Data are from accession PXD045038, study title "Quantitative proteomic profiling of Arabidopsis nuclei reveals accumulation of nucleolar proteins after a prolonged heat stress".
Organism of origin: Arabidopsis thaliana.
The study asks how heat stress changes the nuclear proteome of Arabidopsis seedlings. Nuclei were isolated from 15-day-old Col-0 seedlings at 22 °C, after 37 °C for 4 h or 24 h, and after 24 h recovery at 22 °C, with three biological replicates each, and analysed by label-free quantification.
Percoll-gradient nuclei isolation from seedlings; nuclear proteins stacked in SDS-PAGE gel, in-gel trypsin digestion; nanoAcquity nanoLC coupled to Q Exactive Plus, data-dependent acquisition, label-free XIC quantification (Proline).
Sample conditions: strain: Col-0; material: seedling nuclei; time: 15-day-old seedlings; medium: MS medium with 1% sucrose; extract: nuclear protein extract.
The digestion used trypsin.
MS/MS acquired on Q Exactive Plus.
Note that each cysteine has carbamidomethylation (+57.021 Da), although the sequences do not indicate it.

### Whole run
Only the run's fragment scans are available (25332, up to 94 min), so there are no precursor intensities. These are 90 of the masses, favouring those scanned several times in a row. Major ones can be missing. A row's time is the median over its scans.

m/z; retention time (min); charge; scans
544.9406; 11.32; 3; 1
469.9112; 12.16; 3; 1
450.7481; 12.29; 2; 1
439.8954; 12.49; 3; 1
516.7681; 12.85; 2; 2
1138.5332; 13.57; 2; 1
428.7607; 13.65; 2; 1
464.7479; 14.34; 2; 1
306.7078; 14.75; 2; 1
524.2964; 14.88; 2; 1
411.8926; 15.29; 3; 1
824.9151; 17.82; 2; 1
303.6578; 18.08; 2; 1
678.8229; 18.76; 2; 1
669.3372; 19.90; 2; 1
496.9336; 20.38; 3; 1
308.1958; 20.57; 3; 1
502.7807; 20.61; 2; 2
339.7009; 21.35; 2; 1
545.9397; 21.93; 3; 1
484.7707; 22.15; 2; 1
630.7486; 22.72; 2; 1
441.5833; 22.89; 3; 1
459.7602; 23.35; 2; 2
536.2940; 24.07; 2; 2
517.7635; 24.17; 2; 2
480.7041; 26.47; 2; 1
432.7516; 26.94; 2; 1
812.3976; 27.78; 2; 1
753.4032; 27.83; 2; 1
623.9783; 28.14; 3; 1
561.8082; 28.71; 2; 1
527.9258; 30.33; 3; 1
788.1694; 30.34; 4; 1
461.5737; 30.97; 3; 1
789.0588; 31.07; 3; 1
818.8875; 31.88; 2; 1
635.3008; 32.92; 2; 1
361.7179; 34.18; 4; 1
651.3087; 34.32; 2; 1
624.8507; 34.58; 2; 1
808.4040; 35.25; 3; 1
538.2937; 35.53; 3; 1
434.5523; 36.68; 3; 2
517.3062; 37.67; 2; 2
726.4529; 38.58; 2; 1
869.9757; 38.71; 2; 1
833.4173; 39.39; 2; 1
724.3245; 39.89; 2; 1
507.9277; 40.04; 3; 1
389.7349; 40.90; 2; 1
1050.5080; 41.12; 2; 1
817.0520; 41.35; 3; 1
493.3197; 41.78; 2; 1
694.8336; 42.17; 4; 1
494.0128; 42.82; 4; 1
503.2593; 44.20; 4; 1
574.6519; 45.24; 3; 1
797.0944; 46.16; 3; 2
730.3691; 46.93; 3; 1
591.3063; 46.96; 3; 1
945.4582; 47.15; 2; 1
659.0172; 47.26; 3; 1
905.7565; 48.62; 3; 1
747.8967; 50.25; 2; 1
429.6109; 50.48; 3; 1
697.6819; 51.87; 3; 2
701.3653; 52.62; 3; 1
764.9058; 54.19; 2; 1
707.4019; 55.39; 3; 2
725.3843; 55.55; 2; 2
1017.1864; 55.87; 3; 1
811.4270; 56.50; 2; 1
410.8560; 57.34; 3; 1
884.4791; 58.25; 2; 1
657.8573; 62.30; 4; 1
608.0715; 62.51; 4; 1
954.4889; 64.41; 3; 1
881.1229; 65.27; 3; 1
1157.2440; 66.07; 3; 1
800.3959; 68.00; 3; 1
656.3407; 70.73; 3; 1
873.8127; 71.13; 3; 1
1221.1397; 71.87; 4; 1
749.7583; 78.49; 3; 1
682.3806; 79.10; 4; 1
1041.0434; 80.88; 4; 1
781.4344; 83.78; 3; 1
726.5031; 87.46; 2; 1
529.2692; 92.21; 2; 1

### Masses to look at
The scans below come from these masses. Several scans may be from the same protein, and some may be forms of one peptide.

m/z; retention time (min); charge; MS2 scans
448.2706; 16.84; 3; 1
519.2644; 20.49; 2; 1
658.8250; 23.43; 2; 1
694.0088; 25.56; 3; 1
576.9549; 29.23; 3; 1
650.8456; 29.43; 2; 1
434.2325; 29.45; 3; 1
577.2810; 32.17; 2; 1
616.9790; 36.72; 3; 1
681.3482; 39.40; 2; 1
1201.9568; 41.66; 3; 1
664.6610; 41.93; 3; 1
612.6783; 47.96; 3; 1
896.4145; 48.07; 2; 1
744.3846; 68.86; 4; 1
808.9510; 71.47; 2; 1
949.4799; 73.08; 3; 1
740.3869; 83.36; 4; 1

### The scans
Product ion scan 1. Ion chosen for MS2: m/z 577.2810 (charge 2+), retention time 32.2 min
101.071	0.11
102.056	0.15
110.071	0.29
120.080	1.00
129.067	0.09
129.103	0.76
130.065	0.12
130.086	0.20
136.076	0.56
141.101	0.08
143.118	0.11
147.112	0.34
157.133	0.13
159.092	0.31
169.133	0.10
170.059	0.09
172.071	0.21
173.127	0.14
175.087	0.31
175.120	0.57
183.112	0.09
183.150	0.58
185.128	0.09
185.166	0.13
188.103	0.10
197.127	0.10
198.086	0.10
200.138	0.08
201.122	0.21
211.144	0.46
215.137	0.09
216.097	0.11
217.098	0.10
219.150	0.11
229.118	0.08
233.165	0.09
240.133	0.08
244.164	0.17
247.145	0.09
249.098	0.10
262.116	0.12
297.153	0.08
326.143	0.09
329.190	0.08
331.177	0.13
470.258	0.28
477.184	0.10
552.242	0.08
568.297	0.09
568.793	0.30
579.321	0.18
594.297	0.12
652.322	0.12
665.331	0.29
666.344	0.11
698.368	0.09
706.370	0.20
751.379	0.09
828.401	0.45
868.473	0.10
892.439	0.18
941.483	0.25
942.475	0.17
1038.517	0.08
Suggested sequence: FNWQQQFR
How sure: 0.90
Competing matches: none
Source protein: Large ribosomal subunit protein mL46 (Q9MA21)
Fragment annotation:
| m/z | ion |
|---|---|
| 120.080 | immonium F |
| 175.120 | y1 |
| 159.092 | immonium W |
| 706.370 | y5 |
| 892.439 | y6 |
| 262.116 | b2 |
| 101.071 | immonium Q |

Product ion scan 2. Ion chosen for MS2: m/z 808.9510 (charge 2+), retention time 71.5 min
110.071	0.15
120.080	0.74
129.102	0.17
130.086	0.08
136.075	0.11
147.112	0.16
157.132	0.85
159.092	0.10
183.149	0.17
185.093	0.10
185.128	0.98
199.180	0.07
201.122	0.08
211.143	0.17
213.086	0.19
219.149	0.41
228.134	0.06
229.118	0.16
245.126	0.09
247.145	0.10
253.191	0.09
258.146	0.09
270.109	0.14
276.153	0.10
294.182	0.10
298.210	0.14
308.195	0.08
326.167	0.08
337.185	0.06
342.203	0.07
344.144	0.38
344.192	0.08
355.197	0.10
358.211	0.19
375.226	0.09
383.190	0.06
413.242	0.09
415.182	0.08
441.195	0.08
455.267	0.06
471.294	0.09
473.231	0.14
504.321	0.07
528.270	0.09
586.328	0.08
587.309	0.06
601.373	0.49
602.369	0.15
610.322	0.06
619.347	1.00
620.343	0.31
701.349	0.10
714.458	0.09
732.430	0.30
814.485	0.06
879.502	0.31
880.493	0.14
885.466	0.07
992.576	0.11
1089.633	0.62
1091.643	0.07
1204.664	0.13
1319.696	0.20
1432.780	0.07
Suggested sequence: ALLDDPLFLPFVEK
How sure: 0.99
Competing matches: none
Source protein: L-ascorbate peroxidase 2, cytosolic (APX2, Q1PER6)
Fragment annotation:
| m/z | ion |
|---|---|
| 619.347 | y5 |
| 185.128 | b2 |
| 157.132 | a2 |
| 120.080 | immonium F |
| 1089.633 | y9 |
| 219.149 | internal-FV-CO |
| 344.144 | internal-LDD |
| 879.502 | y7 |
| 732.430 | y6 |
| 1319.696 | y11 |
| 213.086 | internal-DP |
| 358.211 | internal-PLF |
| 183.149 | internal-PL-CO |
| 211.143 | internal-PL |
| 129.102 | y1-H2O |
| 229.118 | internal-LD |
| 147.112 | y1 |
| 298.210 | b3 |
| 1204.664 | y10 |
| 992.576 | y8 |
| 276.153 | y2 |
| 247.145 | internal-FV |
| 185.093 | internal-DP-CO |
| 528.270 | b5 |
| 258.146 | y2-H2O |
| 375.226 | y3 |
| 413.242 | b4 |
| 471.294 | internal-PLFL |
| 130.086 | y1-NH3 |
| 201.122 | internal-LD-CO |
| 1432.780 | y12 |
| 885.466 | b8 |
| 342.203 | internal-LLD |

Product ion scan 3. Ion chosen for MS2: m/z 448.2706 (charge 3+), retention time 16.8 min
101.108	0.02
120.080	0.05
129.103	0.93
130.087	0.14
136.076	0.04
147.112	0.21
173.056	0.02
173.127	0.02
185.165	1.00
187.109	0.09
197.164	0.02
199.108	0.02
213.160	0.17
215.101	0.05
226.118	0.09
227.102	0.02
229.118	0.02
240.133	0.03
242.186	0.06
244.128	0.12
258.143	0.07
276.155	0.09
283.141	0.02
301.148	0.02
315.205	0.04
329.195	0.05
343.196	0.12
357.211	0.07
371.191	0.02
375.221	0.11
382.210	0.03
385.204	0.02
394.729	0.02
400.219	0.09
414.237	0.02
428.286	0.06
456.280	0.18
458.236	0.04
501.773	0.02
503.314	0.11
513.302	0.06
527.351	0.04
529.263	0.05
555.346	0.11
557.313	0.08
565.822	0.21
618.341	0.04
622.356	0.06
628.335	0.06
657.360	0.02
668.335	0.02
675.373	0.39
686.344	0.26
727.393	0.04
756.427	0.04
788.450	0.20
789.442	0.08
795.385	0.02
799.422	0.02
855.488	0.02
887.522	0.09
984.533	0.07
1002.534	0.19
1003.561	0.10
Suggested sequence: VIKDVLGDKVEK
How sure: 0.99
Competing matches: none
Source protein: Heat shock protein 90-2 (HSP90-2, P55737) (or a close relative)
Fragment annotation:
| m/z | ion |
|---|---|
| 185.165 | a2 |
| 129.103 | y1-H2O |
| 675.373 | y6 |
| 565.822 | y10++ |
| 147.112 | y1 |
| 788.450 | y7 |
| 1002.534 | y9 |
| 456.280 | b4 |
| 213.160 | b2 |
| 130.087 | y1-NH3 |
| 343.196 | internal-KDV |
| 244.128 | internal-KD |
| 555.346 | b5 |
| 503.314 | y4 |
| 375.221 | y3 |
| 887.522 | y8 |
| 400.219 | internal-GDKV |
| 187.109 | internal-DV-CO |
| 276.155 | y2 |
| 557.313 | y10-NH3++ |
| 357.211 | y3-H2O |
| 258.143 | y2-H2O |
| 984.533 | y9-H2O |
| 428.286 | a4 |
| 622.356 | y11++ |
| 242.186 | internal-IK |
| 215.101 | internal-DV |
| 618.341 | y5 |
| 527.351 | a5 |
| 501.773 | y9++ |
| 173.056 | internal-GD |
| 657.360 | y6-H2O |
| 101.108 | immonium K |
| 394.729 | y7++ |
| 385.204 | internal-DVLG |
| 229.118 | internal-VE |
| 301.148 | internal-GDK |

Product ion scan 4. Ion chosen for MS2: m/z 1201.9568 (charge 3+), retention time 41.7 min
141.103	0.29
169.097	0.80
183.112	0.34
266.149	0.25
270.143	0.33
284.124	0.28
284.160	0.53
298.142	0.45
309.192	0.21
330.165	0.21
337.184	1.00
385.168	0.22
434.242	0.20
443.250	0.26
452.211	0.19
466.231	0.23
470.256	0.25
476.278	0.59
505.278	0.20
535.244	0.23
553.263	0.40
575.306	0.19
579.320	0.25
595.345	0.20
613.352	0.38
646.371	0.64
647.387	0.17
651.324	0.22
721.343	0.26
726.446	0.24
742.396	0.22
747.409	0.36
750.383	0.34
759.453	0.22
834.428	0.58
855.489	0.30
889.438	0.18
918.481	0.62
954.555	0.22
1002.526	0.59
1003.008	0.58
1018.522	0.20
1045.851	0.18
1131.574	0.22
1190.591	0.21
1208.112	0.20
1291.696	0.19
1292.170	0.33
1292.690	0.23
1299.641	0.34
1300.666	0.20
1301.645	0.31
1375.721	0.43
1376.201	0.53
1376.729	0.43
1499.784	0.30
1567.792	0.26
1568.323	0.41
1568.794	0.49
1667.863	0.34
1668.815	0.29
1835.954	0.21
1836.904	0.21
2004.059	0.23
Suggested sequence: VTTPAPADTPAPAPAEIPAPAPAPTPADVTKDVAEEK
How sure: 0.90
Competing matches: none
Source protein: Uncharacterized protein At3g61260 (At3g61260, Q9M2D8)
Fragment annotation:
| m/z | ion |
|---|---|
| 918.481 | y18++ |
| 1002.526 | y20++ |
| 834.428 | y16++ |
| 284.160 | b3-H2O |
| 298.142 | internal-PAE |
| 1375.721 | y28++ |
| 553.263 | internal-PAPADT |
| 750.383 | y14++ |
| 1667.863 | y16 |
| 183.112 | b2-H2O |
| 1301.645 | y12 |
| 1499.784 | y14 |
| 284.124 | internal-PAD |
| 1567.792 | y32++ |
| 470.256 | b5 |
| 266.149 | internal-PAP |
| 579.320 | internal-PAPAEI |
| 466.231 | internal-PAPAE |
| 2004.059 | y20 |
| 651.324 | y12++ |
| 1190.591 | b13 |
| 1835.954 | y18 |
| 434.242 | internal-PAPAP |
| 505.278 | internal-PAPAPA |
| 1018.522 | y9 |
| 1291.696 | y26++ |
| 575.306 | y5 |

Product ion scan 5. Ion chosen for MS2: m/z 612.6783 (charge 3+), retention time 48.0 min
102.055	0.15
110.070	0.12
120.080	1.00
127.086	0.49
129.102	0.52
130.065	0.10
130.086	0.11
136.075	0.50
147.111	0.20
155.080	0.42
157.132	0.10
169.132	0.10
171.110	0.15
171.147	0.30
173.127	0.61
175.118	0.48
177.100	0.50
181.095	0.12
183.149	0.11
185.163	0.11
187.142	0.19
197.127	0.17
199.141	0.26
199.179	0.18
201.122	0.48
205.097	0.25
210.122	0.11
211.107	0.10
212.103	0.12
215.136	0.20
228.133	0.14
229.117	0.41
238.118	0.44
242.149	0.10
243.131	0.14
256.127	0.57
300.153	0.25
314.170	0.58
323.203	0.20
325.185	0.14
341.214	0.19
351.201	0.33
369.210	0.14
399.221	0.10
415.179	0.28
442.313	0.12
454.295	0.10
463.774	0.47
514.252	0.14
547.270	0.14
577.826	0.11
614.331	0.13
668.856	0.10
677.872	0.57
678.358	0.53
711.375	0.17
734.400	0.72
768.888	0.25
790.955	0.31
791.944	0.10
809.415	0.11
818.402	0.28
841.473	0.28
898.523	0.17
Suggested sequence: none found

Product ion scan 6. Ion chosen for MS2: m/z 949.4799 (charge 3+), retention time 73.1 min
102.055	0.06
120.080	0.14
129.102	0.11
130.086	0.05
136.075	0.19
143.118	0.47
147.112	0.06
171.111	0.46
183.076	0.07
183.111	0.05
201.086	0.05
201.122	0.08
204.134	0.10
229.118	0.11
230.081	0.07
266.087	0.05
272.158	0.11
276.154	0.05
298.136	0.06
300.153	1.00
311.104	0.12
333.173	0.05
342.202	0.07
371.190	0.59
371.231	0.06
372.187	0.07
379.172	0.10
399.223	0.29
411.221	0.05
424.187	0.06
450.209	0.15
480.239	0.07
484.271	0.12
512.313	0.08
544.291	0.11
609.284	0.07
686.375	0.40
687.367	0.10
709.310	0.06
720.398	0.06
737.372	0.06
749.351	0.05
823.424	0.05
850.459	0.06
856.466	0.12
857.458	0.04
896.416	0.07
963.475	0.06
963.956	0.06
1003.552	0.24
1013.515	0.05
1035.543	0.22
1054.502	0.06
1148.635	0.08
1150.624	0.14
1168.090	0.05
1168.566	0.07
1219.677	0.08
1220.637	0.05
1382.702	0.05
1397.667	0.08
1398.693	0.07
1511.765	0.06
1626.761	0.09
Suggested sequence: GIEVLYM[Oxidation]VDAIDEYAIGQLKEFEGK
How sure: 0.99
Competing matches: none
Source protein: Heat shock protein 90-2 (HSP90-2, P55737) (or a close relative)
Fragment annotation:
| m/z | ion |
|---|---|
| 300.153 | b3 |
| 143.118 | a2 |
| 171.111 | b2 |
| 399.223 | b4 |
| 1035.543 | y9 |
| 136.075 | immonium Y |
| 120.080 | immonium F |
| 311.104 | internal-YM[Oxidation] |
| 229.118 | internal-EV |
| 129.102 | y1-H2O |
| 272.158 | a3 |
| 204.134 | y2 |
| 1626.761 | y14 |
| 1148.635 | y10 |
| 201.122 | internal-EV-CO |
| 1219.677 | y11 |
| 512.313 | b5 |
| 609.284 | y5 |
| 480.239 | y4 |
| 342.202 | internal-IEV |
| 963.475 | y17++ |
| 147.112 | y1 |
| 850.459 | y7 |
| 737.372 | y6 |
| 102.055 | immonium E |
| 1511.765 | y13 |
| 424.187 | internal-LYM[Oxidation] |
| 1382.702 | y12 |
| 130.086 | y1-NH3 |
| 333.173 | y3 |
| 1220.637 | b11 |

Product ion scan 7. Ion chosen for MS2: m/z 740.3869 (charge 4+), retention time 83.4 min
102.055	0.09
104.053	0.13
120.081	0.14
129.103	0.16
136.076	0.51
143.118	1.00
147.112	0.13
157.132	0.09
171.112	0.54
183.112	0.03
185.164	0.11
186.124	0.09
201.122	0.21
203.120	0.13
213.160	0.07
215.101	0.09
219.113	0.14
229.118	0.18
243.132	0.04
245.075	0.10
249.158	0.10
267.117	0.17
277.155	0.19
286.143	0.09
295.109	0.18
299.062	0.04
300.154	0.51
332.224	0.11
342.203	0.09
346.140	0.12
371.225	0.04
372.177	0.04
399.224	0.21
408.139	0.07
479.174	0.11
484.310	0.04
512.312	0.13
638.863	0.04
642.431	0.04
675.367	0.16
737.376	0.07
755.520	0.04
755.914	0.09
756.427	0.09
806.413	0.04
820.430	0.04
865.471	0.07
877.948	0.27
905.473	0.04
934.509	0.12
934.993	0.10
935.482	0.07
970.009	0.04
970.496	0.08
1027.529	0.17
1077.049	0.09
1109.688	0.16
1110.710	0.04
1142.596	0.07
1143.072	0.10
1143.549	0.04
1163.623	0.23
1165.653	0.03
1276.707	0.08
Against scan 6, this peptide measures about 112.10 Da heavier. The peaks in common include scan 6's b2, b3, b4, b5 and y1.
Suggested sequence: GIEVLYMVDAIDEYAIGQLKEFEGKK
How sure: 0.99
Competing matches: none
Source protein: Heat shock protein 90-2 (HSP90-2, P55737) (or a close relative)
Fragment annotation:
| m/z | ion |
|---|---|
| 143.118 | a2 |
| 171.112 | b2 |
| 136.076 | immonium Y |
| 300.154 | b3 |
| 877.948 | y15++ |
| 1163.623 | y10 |
| 201.122 | internal-EV-CO |
| 399.224 | b4 |
| 277.155 | internal-LY |
| 229.118 | internal-EV |
| 295.109 | internal-YM |
| 1027.529 | y18++ |
| 267.117 | internal-YM-CO |
| 675.367 | b6 |
| 129.103 | y1-H2O |
| 120.081 | immonium F |
| 147.112 | y1 |
| 512.312 | b5 |
| 104.053 | immonium M |
| 346.140 | internal-MVD |
| 934.509 | y16++ |
| 332.224 | y3 |
| 185.164 | internal-VL-CO |
| 479.174 | internal-DEYA |
| 249.158 | internal-LY-CO |
| 245.075 | internal-DE |
| 215.101 | internal-VD |
| 342.203 | internal-IEV |
| 186.124 | internal-GK |
| 755.914 | y13++ |
| 1077.049 | y19++ |
| 102.055 | immonium E |
| 1276.707 | y11 |
| 865.471 | y7 |
| 1142.596 | y20++ |
| 408.139 | internal-DEY |
| 213.160 | internal-VL |
| 737.376 | y6 |
| 820.430 | y14++ |
| 243.132 | internal-IE |
| 484.310 | a5 |
| 638.863 | y11++ |
| 806.413 | b7 |
| 905.473 | b8 |
| 970.009 | y17++ |
| 371.225 | a4 |

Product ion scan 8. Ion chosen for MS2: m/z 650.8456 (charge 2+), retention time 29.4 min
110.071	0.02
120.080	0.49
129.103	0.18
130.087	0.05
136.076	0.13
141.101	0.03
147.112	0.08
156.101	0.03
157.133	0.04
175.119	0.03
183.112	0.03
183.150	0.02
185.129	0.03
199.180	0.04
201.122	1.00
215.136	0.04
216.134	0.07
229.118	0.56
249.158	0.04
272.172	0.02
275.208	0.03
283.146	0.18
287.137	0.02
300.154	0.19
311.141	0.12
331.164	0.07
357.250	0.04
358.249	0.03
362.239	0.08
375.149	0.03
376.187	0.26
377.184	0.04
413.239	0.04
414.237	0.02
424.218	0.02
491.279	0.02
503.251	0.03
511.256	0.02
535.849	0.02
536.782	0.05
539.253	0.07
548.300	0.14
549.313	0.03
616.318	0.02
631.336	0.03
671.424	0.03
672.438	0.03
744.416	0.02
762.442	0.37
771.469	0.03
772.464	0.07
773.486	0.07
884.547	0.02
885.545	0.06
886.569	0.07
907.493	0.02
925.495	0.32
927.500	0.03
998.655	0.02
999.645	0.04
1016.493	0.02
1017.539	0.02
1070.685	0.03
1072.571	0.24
Suggested sequence: DIFYITGESKK
How sure: 0.99
Competing matches: none
Source protein: Heat shock protein 90-2 (HSP90-2, P55737) (or a close relative)
Fragment annotation:
| m/z | ion |
|---|---|
| 201.122 | a2 |
| 229.118 | b2 |
| 120.080 | immonium F |
| 762.442 | y7 |
| 925.495 | y8 |
| 376.187 | b3 |
| 1072.571 | y9 |
| 283.146 | internal-FY-CO |
| 129.103 | y1-H2O |
| 548.300 | y5 |
| 136.076 | immonium Y |
| 311.141 | internal-FY |
| 147.112 | y1 |
| 362.239 | y3 |
| 216.134 | internal-SK |
| 539.253 | b4 |
| 130.087 | y1-NH3 |
| 536.782 | y9++ |
| 275.208 | y2 |
| 375.149 | internal-TGES |
| 631.336 | y6-H2O |
| 907.493 | y8-H2O |
| 744.416 | y7-H2O |
| 491.279 | y4 |
| 511.256 | a4 |

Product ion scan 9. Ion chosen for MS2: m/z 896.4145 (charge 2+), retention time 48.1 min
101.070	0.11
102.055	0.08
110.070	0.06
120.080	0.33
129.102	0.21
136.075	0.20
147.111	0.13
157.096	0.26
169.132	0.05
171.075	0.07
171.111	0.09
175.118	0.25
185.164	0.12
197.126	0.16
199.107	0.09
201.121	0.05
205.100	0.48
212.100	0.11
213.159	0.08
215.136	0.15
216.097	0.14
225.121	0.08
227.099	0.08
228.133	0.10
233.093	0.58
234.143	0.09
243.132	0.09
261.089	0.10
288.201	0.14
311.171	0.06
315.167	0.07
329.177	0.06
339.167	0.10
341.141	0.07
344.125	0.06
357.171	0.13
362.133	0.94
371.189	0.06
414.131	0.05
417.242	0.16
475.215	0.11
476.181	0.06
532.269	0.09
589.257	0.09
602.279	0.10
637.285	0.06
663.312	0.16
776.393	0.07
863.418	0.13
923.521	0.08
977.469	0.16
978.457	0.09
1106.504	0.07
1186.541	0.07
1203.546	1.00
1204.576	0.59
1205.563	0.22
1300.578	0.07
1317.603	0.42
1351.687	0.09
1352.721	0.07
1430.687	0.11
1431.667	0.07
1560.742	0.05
Suggested sequence: TMEINPENSIMDELR
How sure: 0.99
Competing matches: none
Source protein: Heat shock protein 90-2 (HSP90-2, P55737) (or a close relative)
Fragment annotation:
| m/z | ion |
|---|---|
| 1203.546 | y10 |
| 362.133 | b3 |
| 233.093 | b2 |
| 205.100 | a2 |
| 1317.603 | y11 |
| 175.118 | y1 |
| 417.242 | y3 |
| 663.312 | y5 |
| 977.469 | y8 |
| 215.136 | internal-EI-CO |
| 288.201 | y2 |
| 863.418 | y7 |
| 212.100 | internal-NP |
| 475.215 | b4 |
| 1430.687 | y12 |
| 228.133 | internal-IN |
| 602.279 | y10++ |
| 261.089 | internal-ME |
| 532.269 | y4 |
| 199.107 | internal-PE-CO |
| 243.132 | internal-EI |
| 589.257 | b5 |
| 102.055 | immonium E |
| 225.121 | internal-EI-H2O |
| 227.099 | internal-PE |
| 776.393 | y6 |
| 1106.504 | y9 |
| 1300.578 | y11-NH3 |
| 341.141 | internal-NPE |
| 1186.541 | y10-NH3 |
| 344.125 | b3-H2O |
| 201.121 | internal-SI |

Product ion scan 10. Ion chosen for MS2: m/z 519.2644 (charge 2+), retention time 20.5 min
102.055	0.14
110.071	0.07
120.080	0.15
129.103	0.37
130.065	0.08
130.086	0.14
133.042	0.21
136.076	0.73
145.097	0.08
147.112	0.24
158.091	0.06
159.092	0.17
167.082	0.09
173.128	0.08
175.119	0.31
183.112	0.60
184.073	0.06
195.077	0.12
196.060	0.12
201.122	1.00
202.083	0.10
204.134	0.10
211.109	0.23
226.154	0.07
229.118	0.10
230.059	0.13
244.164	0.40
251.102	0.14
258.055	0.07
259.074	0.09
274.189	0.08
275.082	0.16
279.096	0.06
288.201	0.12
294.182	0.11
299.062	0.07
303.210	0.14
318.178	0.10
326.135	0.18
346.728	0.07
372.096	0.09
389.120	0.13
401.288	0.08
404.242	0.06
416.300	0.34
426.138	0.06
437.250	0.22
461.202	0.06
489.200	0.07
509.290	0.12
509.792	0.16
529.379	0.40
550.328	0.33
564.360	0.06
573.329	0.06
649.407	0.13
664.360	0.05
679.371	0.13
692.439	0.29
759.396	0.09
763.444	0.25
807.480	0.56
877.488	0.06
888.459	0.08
Suggested sequence: CNNVLYVR
How sure: 0.99
Competing matches: none
Source protein: Probable small nuclear ribonucleoprotein F (At4g30220, Q9SUM2)
Fragment annotation:
| m/z | ion |
|---|---|
| 136.076 | immonium Y |
| 550.328 | y4 |
| 175.119 | y1 |
| 763.444 | y6 |
| 437.250 | y3 |
| 133.042 | a1 |
| 275.082 | b2 |
| 649.407 | y5 |
| 389.120 | b3 |
| 372.096 | b3-NH3 |
| 274.189 | y2 |
| 258.055 | b2-NH3 |
| 877.488 | y7 |
| 158.091 | y1-NH3 |

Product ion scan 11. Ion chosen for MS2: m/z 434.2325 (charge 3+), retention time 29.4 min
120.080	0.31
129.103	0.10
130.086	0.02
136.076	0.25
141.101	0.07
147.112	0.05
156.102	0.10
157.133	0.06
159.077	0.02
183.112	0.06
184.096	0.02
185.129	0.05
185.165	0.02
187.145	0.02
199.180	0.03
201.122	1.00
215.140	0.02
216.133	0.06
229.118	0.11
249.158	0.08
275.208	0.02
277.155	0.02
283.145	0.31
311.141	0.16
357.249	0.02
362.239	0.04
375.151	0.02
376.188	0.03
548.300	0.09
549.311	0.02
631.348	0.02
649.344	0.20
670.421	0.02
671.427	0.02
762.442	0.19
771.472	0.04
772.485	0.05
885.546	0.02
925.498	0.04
The same neutral mass as scan 8, in a different charge state and at about the same time. The peaks in common include that scan's b2, b3, y1, y2, y3, y5, y7 and y8.
Suggested sequence: DIFYITGESKK
How sure: 0.99
Competing matches: none
Source protein: Heat shock protein 90-2 (HSP90-2, P55737) (or a close relative)
Fragment annotation:
| m/z | ion |
|---|---|
| 201.122 | a2 |
| 120.080 | immonium F |
| 283.145 | internal-FY-CO |
| 136.076 | immonium Y |
| 649.344 | y6 |
| 762.442 | y7 |
| 311.141 | internal-FY |
| 229.118 | b2 |
| 129.103 | y1-H2O |
| 548.300 | y5 |
| 249.158 | internal-YI-CO |
| 216.133 | internal-SK |
| 147.112 | y1 |
| 925.498 | y8 |
| 362.239 | y3 |
| 376.188 | b3 |
| 275.208 | y2 |
| 215.140 | internal-IT |
| 277.155 | internal-YI |
| 130.086 | y1-NH3 |
| 187.145 | internal-IT-CO |
| 631.348 | y6-H2O |
| 375.151 | internal-TGES |
| 159.077 | internal-TG |

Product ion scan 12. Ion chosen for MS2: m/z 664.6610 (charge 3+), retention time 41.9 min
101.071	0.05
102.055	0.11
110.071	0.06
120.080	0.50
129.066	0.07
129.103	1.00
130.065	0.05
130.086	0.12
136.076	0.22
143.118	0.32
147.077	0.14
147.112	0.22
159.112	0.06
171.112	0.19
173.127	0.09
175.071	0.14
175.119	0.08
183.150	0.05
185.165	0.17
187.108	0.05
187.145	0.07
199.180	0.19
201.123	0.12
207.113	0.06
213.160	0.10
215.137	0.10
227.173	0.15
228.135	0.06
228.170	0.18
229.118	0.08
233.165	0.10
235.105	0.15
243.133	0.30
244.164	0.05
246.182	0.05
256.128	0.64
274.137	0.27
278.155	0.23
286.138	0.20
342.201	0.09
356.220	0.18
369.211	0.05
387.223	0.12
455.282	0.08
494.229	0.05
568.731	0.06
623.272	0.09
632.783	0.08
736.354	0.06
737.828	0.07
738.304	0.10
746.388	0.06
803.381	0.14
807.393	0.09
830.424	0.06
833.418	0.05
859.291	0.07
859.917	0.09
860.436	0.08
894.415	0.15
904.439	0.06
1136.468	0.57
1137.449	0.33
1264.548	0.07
Suggested sequence: SSVLIDIKPWDDETDMK
How sure: 0.60
Competing matches: SSVLLEVKPWDDETDMK - 0.30
Source protein: Elongation factor 1-delta 1 (At1g30230, P48006), if the peptide is right
Fragment annotation under the best match:
| m/z | ion |
|---|---|
| 129.103 | y1-H2O |
| 256.128 | b3-H2O |
| 1136.468 | y9 |
| 274.137 | b3 |
| 278.155 | y2 |
| 147.112 | y1 |
| 803.381 | y13++ |
| 147.077 | a2 |
| 175.071 | b2 |
| 387.223 | b4 |
| 130.086 | y1-NH3 |
| 102.055 | immonium E |
| 738.304 | y6 |
| 623.272 | y5 |
| 342.201 | internal-LID |
| 859.917 | y14++ |
| 632.783 | y10++ |
| 737.828 | y12-H2O++ |
| 1264.548 | y10 |
| 568.731 | y9++ |
| 494.229 | y4 |
| 369.211 | b4-H2O |

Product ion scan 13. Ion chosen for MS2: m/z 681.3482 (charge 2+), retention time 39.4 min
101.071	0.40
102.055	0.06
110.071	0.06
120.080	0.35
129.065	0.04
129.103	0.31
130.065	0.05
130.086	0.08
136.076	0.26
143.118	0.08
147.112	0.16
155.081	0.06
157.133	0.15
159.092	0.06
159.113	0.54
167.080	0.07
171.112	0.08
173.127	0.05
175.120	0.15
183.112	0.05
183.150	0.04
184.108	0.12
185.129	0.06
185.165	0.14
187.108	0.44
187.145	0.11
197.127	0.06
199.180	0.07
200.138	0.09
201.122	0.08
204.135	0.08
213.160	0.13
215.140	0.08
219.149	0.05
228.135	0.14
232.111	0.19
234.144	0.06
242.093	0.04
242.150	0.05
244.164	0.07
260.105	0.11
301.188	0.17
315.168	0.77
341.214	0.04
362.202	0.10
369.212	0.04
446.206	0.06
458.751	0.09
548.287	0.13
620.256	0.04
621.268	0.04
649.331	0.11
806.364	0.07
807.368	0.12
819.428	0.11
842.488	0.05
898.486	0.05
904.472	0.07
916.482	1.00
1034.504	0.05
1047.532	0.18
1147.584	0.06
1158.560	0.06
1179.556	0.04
Suggested sequence: SVQMPGLTWGASK
How sure: 0.99
Competing matches: none
Source protein: Elongation factor 1-beta 1 (At5g12110, Q84WM9)
Fragment annotation:
| m/z | ion |
|---|---|
| 916.482 | y9 |
| 315.168 | b3 |
| 159.113 | a2 |
| 187.108 | b2 |
| 101.071 | immonium Q |
| 129.103 | y1-H2O |
| 232.111 | internal-QM-CO |
| 1047.532 | y10 |
| 147.112 | y1 |
| 228.135 | internal-VQ |
| 548.287 | y5 |
| 649.331 | y6 |
| 819.428 | y8 |
| 187.145 | internal-LT-CO |
| 260.105 | internal-QM |
| 362.202 | y4 |
| 458.751 | y9++ |
| 200.138 | internal-VQ-CO |
| 171.112 | internal-GL |
| 130.086 | y1-NH3 |
| 215.140 | internal-LT |
| 143.118 | internal-GL-CO |
| 155.081 | internal-PG |
| 197.127 | internal-LT-H2O |
| 1158.560 | y11-NH3 |
| 159.092 | immonium W |
| 446.206 | b4 |
| 234.144 | y2 |
| 898.486 | y9-H2O |
| 129.065 | internal-GA |
| 369.212 | internal-PGLT |

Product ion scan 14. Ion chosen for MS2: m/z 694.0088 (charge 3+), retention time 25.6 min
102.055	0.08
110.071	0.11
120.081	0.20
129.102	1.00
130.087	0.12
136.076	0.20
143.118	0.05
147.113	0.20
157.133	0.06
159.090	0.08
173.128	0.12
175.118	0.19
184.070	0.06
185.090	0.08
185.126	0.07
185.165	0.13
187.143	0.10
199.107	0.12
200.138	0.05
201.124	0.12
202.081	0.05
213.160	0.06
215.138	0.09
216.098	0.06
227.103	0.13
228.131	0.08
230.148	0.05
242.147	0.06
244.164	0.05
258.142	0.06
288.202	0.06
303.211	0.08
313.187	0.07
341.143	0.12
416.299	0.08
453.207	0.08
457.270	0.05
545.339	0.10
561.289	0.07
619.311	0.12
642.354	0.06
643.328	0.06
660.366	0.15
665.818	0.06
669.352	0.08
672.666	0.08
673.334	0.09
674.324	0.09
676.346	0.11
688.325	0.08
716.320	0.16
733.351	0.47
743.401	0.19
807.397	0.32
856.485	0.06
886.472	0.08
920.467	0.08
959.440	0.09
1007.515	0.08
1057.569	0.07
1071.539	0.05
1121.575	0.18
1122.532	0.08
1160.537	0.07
Suggested sequence: KTM[Oxidation]EINPENSIM[Oxidation]DELRK
How sure: 0.99
Competing matches: none
Source protein: Heat shock protein 90-2 (HSP90-2, P55737) (or a close relative)
Fragment annotation:
| m/z | ion |
|---|---|
| 129.102 | y1-H2O |
| 733.351 | b6 |
| 807.397 | y6 |
| 147.113 | y1 |
| 743.401 | y6-CH4SO |
| 1121.575 | y9 |
| 716.320 | b6-NH3 |
| 660.366 | y5 |
| 341.143 | internal-NPE |
| 619.311 | b5 |
| 130.087 | y1-NH3 |
| 545.339 | y4 |
| 959.440 | b8 |
| 674.324 | y11++ |
| 416.299 | y3 |
| 1007.515 | y8 |
| 669.352 | b6-CH4SO |
| 102.055 | immonium E |
| 688.325 | parent-NH3+++ |
| 303.211 | y2 |
| 1160.537 | b10 |
| 313.187 | b3-CH4SO |
| 561.289 | y9++ |
| 665.818 | y11-NH3++ |
| 642.354 | y5-H2O |
| 856.485 | y7-CH4SO |
| 643.328 | y5-NH3 |
| 230.148 | b2 |
| 200.138 | y3-NH3++ |

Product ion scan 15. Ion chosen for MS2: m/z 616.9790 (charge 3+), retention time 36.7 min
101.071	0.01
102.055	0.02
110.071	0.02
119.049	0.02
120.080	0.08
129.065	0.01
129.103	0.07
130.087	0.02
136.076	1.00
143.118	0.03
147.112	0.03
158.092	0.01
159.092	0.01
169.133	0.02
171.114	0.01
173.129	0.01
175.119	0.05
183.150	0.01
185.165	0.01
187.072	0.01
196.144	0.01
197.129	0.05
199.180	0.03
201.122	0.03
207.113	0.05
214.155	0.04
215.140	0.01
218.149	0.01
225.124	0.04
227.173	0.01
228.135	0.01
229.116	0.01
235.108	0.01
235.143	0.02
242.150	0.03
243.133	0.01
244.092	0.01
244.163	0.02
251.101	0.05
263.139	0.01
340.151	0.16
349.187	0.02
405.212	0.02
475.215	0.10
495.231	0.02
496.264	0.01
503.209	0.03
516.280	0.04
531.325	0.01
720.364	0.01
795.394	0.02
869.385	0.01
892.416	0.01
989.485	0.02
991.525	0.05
Suggested sequence: VYAAVLENPGDGFPNASK
How sure: 0.90
Competing matches: none
Source protein: Elongation factor 1-beta 1 (At5g12110, Q84WM9)
Fragment annotation:
| m/z | ion |
|---|---|
| 136.076 | immonium Y |
| 120.080 | immonium F |
| 129.103 | y1-H2O |
| 207.113 | internal-YA-CO |
| 225.124 | internal-LE-H2O |
| 516.280 | y5 |
| 147.112 | y1 |
| 143.118 | internal-AV-CO |
| 242.150 | internal-AAV |
| 235.143 | a2 |
| 130.087 | y1-NH3 |
| 405.212 | b4 |
| 102.055 | immonium E |
| 495.231 | y10++ |
| 720.364 | y7 |
| 235.108 | internal-YA |
| 892.416 | y9 |
| 263.139 | b2 |
| 171.114 | internal-AV |
| 243.133 | internal-LE |
| 215.140 | internal-LE-CO |
| 244.092 | internal-EN |

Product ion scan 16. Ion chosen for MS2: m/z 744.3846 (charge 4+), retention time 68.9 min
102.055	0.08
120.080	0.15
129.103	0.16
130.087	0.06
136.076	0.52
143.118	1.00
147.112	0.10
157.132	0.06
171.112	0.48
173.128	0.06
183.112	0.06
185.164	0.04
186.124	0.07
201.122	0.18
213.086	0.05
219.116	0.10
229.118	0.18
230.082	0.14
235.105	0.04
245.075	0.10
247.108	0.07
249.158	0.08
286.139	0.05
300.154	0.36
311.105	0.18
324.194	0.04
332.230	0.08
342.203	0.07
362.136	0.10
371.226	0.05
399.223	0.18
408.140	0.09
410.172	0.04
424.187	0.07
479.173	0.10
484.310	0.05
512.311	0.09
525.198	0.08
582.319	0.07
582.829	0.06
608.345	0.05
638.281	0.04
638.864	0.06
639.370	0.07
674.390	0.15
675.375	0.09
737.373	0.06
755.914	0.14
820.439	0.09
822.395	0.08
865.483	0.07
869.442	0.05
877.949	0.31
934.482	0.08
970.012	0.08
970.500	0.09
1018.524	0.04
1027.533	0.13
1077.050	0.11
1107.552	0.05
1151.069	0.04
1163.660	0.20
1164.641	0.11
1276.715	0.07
Against scan 7, the neutral mass is about 15.99 Da heavier. Shared peaks include scan 7's y11, y11++, y13++, y14++, y15++, y17++, y18++ and y19++. Moved by the same mass: that scan's b7 to 822.395.
Suggested sequence: GIEVLYM[Oxidation]VDAIDEYAIGQLKEFEGKK
How sure: 0.99
Competing matches: none
Source protein: Heat shock protein 90-2 (HSP90-2, P55737) (or a close relative)
Fragment annotation:
| m/z | ion |
|---|---|
| 143.118 | a2 |
| 136.076 | immonium Y |
| 171.112 | b2 |
| 300.154 | b3 |
| 877.949 | y15++ |
| 1163.660 | y10 |
| 311.105 | internal-YM[Oxidation] |
| 229.118 | internal-EV |
| 201.122 | internal-EV-CO |
| 399.223 | b4 |
| 129.103 | y1-H2O |
| 120.080 | immonium F |
| 674.390 | y12++ |
| 755.914 | y13++ |
| 1027.533 | y18++ |
| 1077.050 | y19++ |
| 245.075 | internal-DE |
| 147.112 | y1 |
| 219.116 | internal-M[Oxidation]V-CO |
| 479.173 | internal-DEYA |
| 362.136 | internal-M[Oxidation]VD |
| 675.375 | b6 |
| 820.439 | y14++ |
| 512.311 | b5 |
| 408.140 | internal-DEY |
| 934.482 | y16++ |
| 102.055 | immonium E |
| 332.230 | y3 |
| 525.198 | internal-YM[Oxidation]VD |
| 822.395 | b7 |
| 970.012 | y17++ |
| 424.187 | internal-LYM[Oxidation] |
| 639.370 | y11++ M+1 |
| 865.483 | y7 |
| 247.108 | internal-M[Oxidation]V |
| 582.319 | y10++ |
| 186.124 | internal-GK |
| 1276.715 | y11 |
| 342.203 | internal-IEV |
| 737.373 | y6 |
| 638.864 | y11++ |
| 130.087 | y1-NH3 |
| 1107.552 | b10 |
| 371.226 | a4 |
| 608.345 | y5 |
| 286.139 | internal-VDA |
| 484.310 | a5 |
| 869.442 | y15-NH3++ |
| 1018.524 | y18-H2O++ |
| 324.194 | internal-IEV-H2O |
| 235.105 | internal-YA |
| 410.172 | internal-YM[Oxidation]V |

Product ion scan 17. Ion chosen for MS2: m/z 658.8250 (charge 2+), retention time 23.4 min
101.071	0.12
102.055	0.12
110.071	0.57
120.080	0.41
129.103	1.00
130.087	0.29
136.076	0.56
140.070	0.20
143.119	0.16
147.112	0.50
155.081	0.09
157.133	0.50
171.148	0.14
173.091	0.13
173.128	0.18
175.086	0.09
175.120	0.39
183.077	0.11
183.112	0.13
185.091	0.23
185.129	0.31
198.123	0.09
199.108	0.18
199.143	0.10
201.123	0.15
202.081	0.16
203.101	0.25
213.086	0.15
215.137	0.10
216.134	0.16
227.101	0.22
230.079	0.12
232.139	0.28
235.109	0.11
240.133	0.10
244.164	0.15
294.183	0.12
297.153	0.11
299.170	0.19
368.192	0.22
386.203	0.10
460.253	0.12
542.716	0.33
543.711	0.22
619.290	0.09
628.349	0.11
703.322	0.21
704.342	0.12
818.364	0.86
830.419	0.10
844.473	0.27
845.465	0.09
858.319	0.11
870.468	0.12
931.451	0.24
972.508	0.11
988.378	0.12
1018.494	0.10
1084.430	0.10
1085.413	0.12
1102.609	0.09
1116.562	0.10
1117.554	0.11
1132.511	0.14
Suggested sequence: unknown

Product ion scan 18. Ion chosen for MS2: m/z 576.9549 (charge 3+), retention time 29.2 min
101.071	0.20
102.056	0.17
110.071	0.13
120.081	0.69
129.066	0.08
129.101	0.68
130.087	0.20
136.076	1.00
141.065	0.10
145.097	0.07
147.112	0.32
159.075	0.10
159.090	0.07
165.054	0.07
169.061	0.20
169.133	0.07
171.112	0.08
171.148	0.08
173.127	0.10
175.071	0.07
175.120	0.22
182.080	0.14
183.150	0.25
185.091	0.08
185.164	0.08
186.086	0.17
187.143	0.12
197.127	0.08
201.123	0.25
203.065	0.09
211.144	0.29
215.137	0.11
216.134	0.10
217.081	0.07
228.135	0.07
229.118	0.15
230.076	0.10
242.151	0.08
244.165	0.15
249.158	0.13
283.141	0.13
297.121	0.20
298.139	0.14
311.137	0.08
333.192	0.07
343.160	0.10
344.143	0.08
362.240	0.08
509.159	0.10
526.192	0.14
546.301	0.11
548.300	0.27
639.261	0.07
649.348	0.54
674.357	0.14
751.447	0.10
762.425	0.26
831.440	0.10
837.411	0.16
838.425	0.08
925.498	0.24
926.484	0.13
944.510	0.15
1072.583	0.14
Relative to scan 8, the neutral mass is about 428.17 Da heavier. The peaks in common include that scan's y1, y3, y5, y7, y8 and y9.
Suggested sequence: EGQNDIFYITGESKK
How sure: 0.99
Competing matches: none
Source protein: Heat shock protein 90-2 (HSP90-2, P55737) (or a close relative)
Fragment annotation:
| m/z | ion |
|---|---|
| 136.076 | immonium Y |
| 120.081 | immonium F |
| 129.101 | y1-H2O |
| 649.348 | y6 |
| 147.112 | y1 |
| 548.300 | y5 |
| 762.425 | y7 |
| 201.123 | internal-DI-CO |
| 925.498 | y8 |
| 169.061 | b2-H2O |
| 130.087 | y1-NH3 |
| 297.121 | b3-H2O |
| 101.071 | immonium Q |
| 102.056 | a1 |
| 186.086 | internal-GQ |
| 229.118 | internal-DI |
| 1072.583 | y9 |
| 526.192 | b5-H2O |
| 283.141 | internal-FY-CO |
| 187.143 | internal-IT-CO |
| 215.137 | internal-IT |
| 216.134 | internal-SK |
| 159.075 | a2 |
| 343.160 | internal-NDI |
| 230.076 | internal-ND |
| 197.127 | internal-IT-H2O |
| 362.240 | y3 |
| 311.137 | internal-FY |
| 217.081 | internal-ES |
| 639.261 | b6-H2O |

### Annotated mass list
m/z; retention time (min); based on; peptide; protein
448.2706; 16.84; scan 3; VIKDVLGDKVEK; HSP90-2 (or a close relative)
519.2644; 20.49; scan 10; CNNVLYVR; At4g30220
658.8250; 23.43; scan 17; not assigned; -
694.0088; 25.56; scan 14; KTM[Oxidation]EINPENSIM[Oxidation]DELRK; HSP90-2 (or a close relative)
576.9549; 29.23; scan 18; EGQNDIFYITGESKK; HSP90-2 (or a close relative)
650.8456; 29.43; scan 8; DIFYITGESKK; HSP90-2 (or a close relative)
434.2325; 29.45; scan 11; DIFYITGESKK; HSP90-2 (or a close relative)
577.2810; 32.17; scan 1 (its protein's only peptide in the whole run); FNWQQQFR; Large ribosomal subunit protein mL46 (Q9MA21) (rests on one peptide)
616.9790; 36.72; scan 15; VYAAVLENPGDGFPNASK; At5g12110
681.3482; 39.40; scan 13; SVQMPGLTWGASK; At5g12110
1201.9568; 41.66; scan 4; VTTPAPADTPAPAPAEIPAPAPAPTPADVTKDVAEEK; At3g61260
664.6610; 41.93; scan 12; SSVLIDIKPWDDETDMK (uncertain); At1g30230, if the peptide is right
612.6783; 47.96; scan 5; not assigned; -
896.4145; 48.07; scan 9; TMEINPENSIMDELR; HSP90-2 (or a close relative)
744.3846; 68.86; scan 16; GIEVLYM[Oxidation]VDAIDEYAIGQLKEFEGKK; HSP90-2 (or a close relative)
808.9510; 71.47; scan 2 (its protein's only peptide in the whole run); ALLDDPLFLPFVEK; APX2 (rests on one peptide)
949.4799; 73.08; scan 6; GIEVLYM[Oxidation]VDAIDEYAIGQLKEFEGK; HSP90-2 (or a close relative)
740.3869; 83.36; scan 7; GIEVLYMVDAIDEYAIGQLKEFEGKK; HSP90-2 (or a close relative)

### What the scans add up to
- Scans 3, 6, 7, 8, 9, 11, 14, 16 and 18: 7 peptides of Heat shock protein 90-2 (HSP90-2, P55737). These scans cover residues 457-471, 486-511, 545-556 and 603-619 of its 699 residues. Each could also come from a close relative.
- Scans 13 and 15: 2 peptides of Elongation factor 1-beta 1 (At5g12110, Q84WM9). These scans cover residues 39-56 and 164-176 of its 228 residues.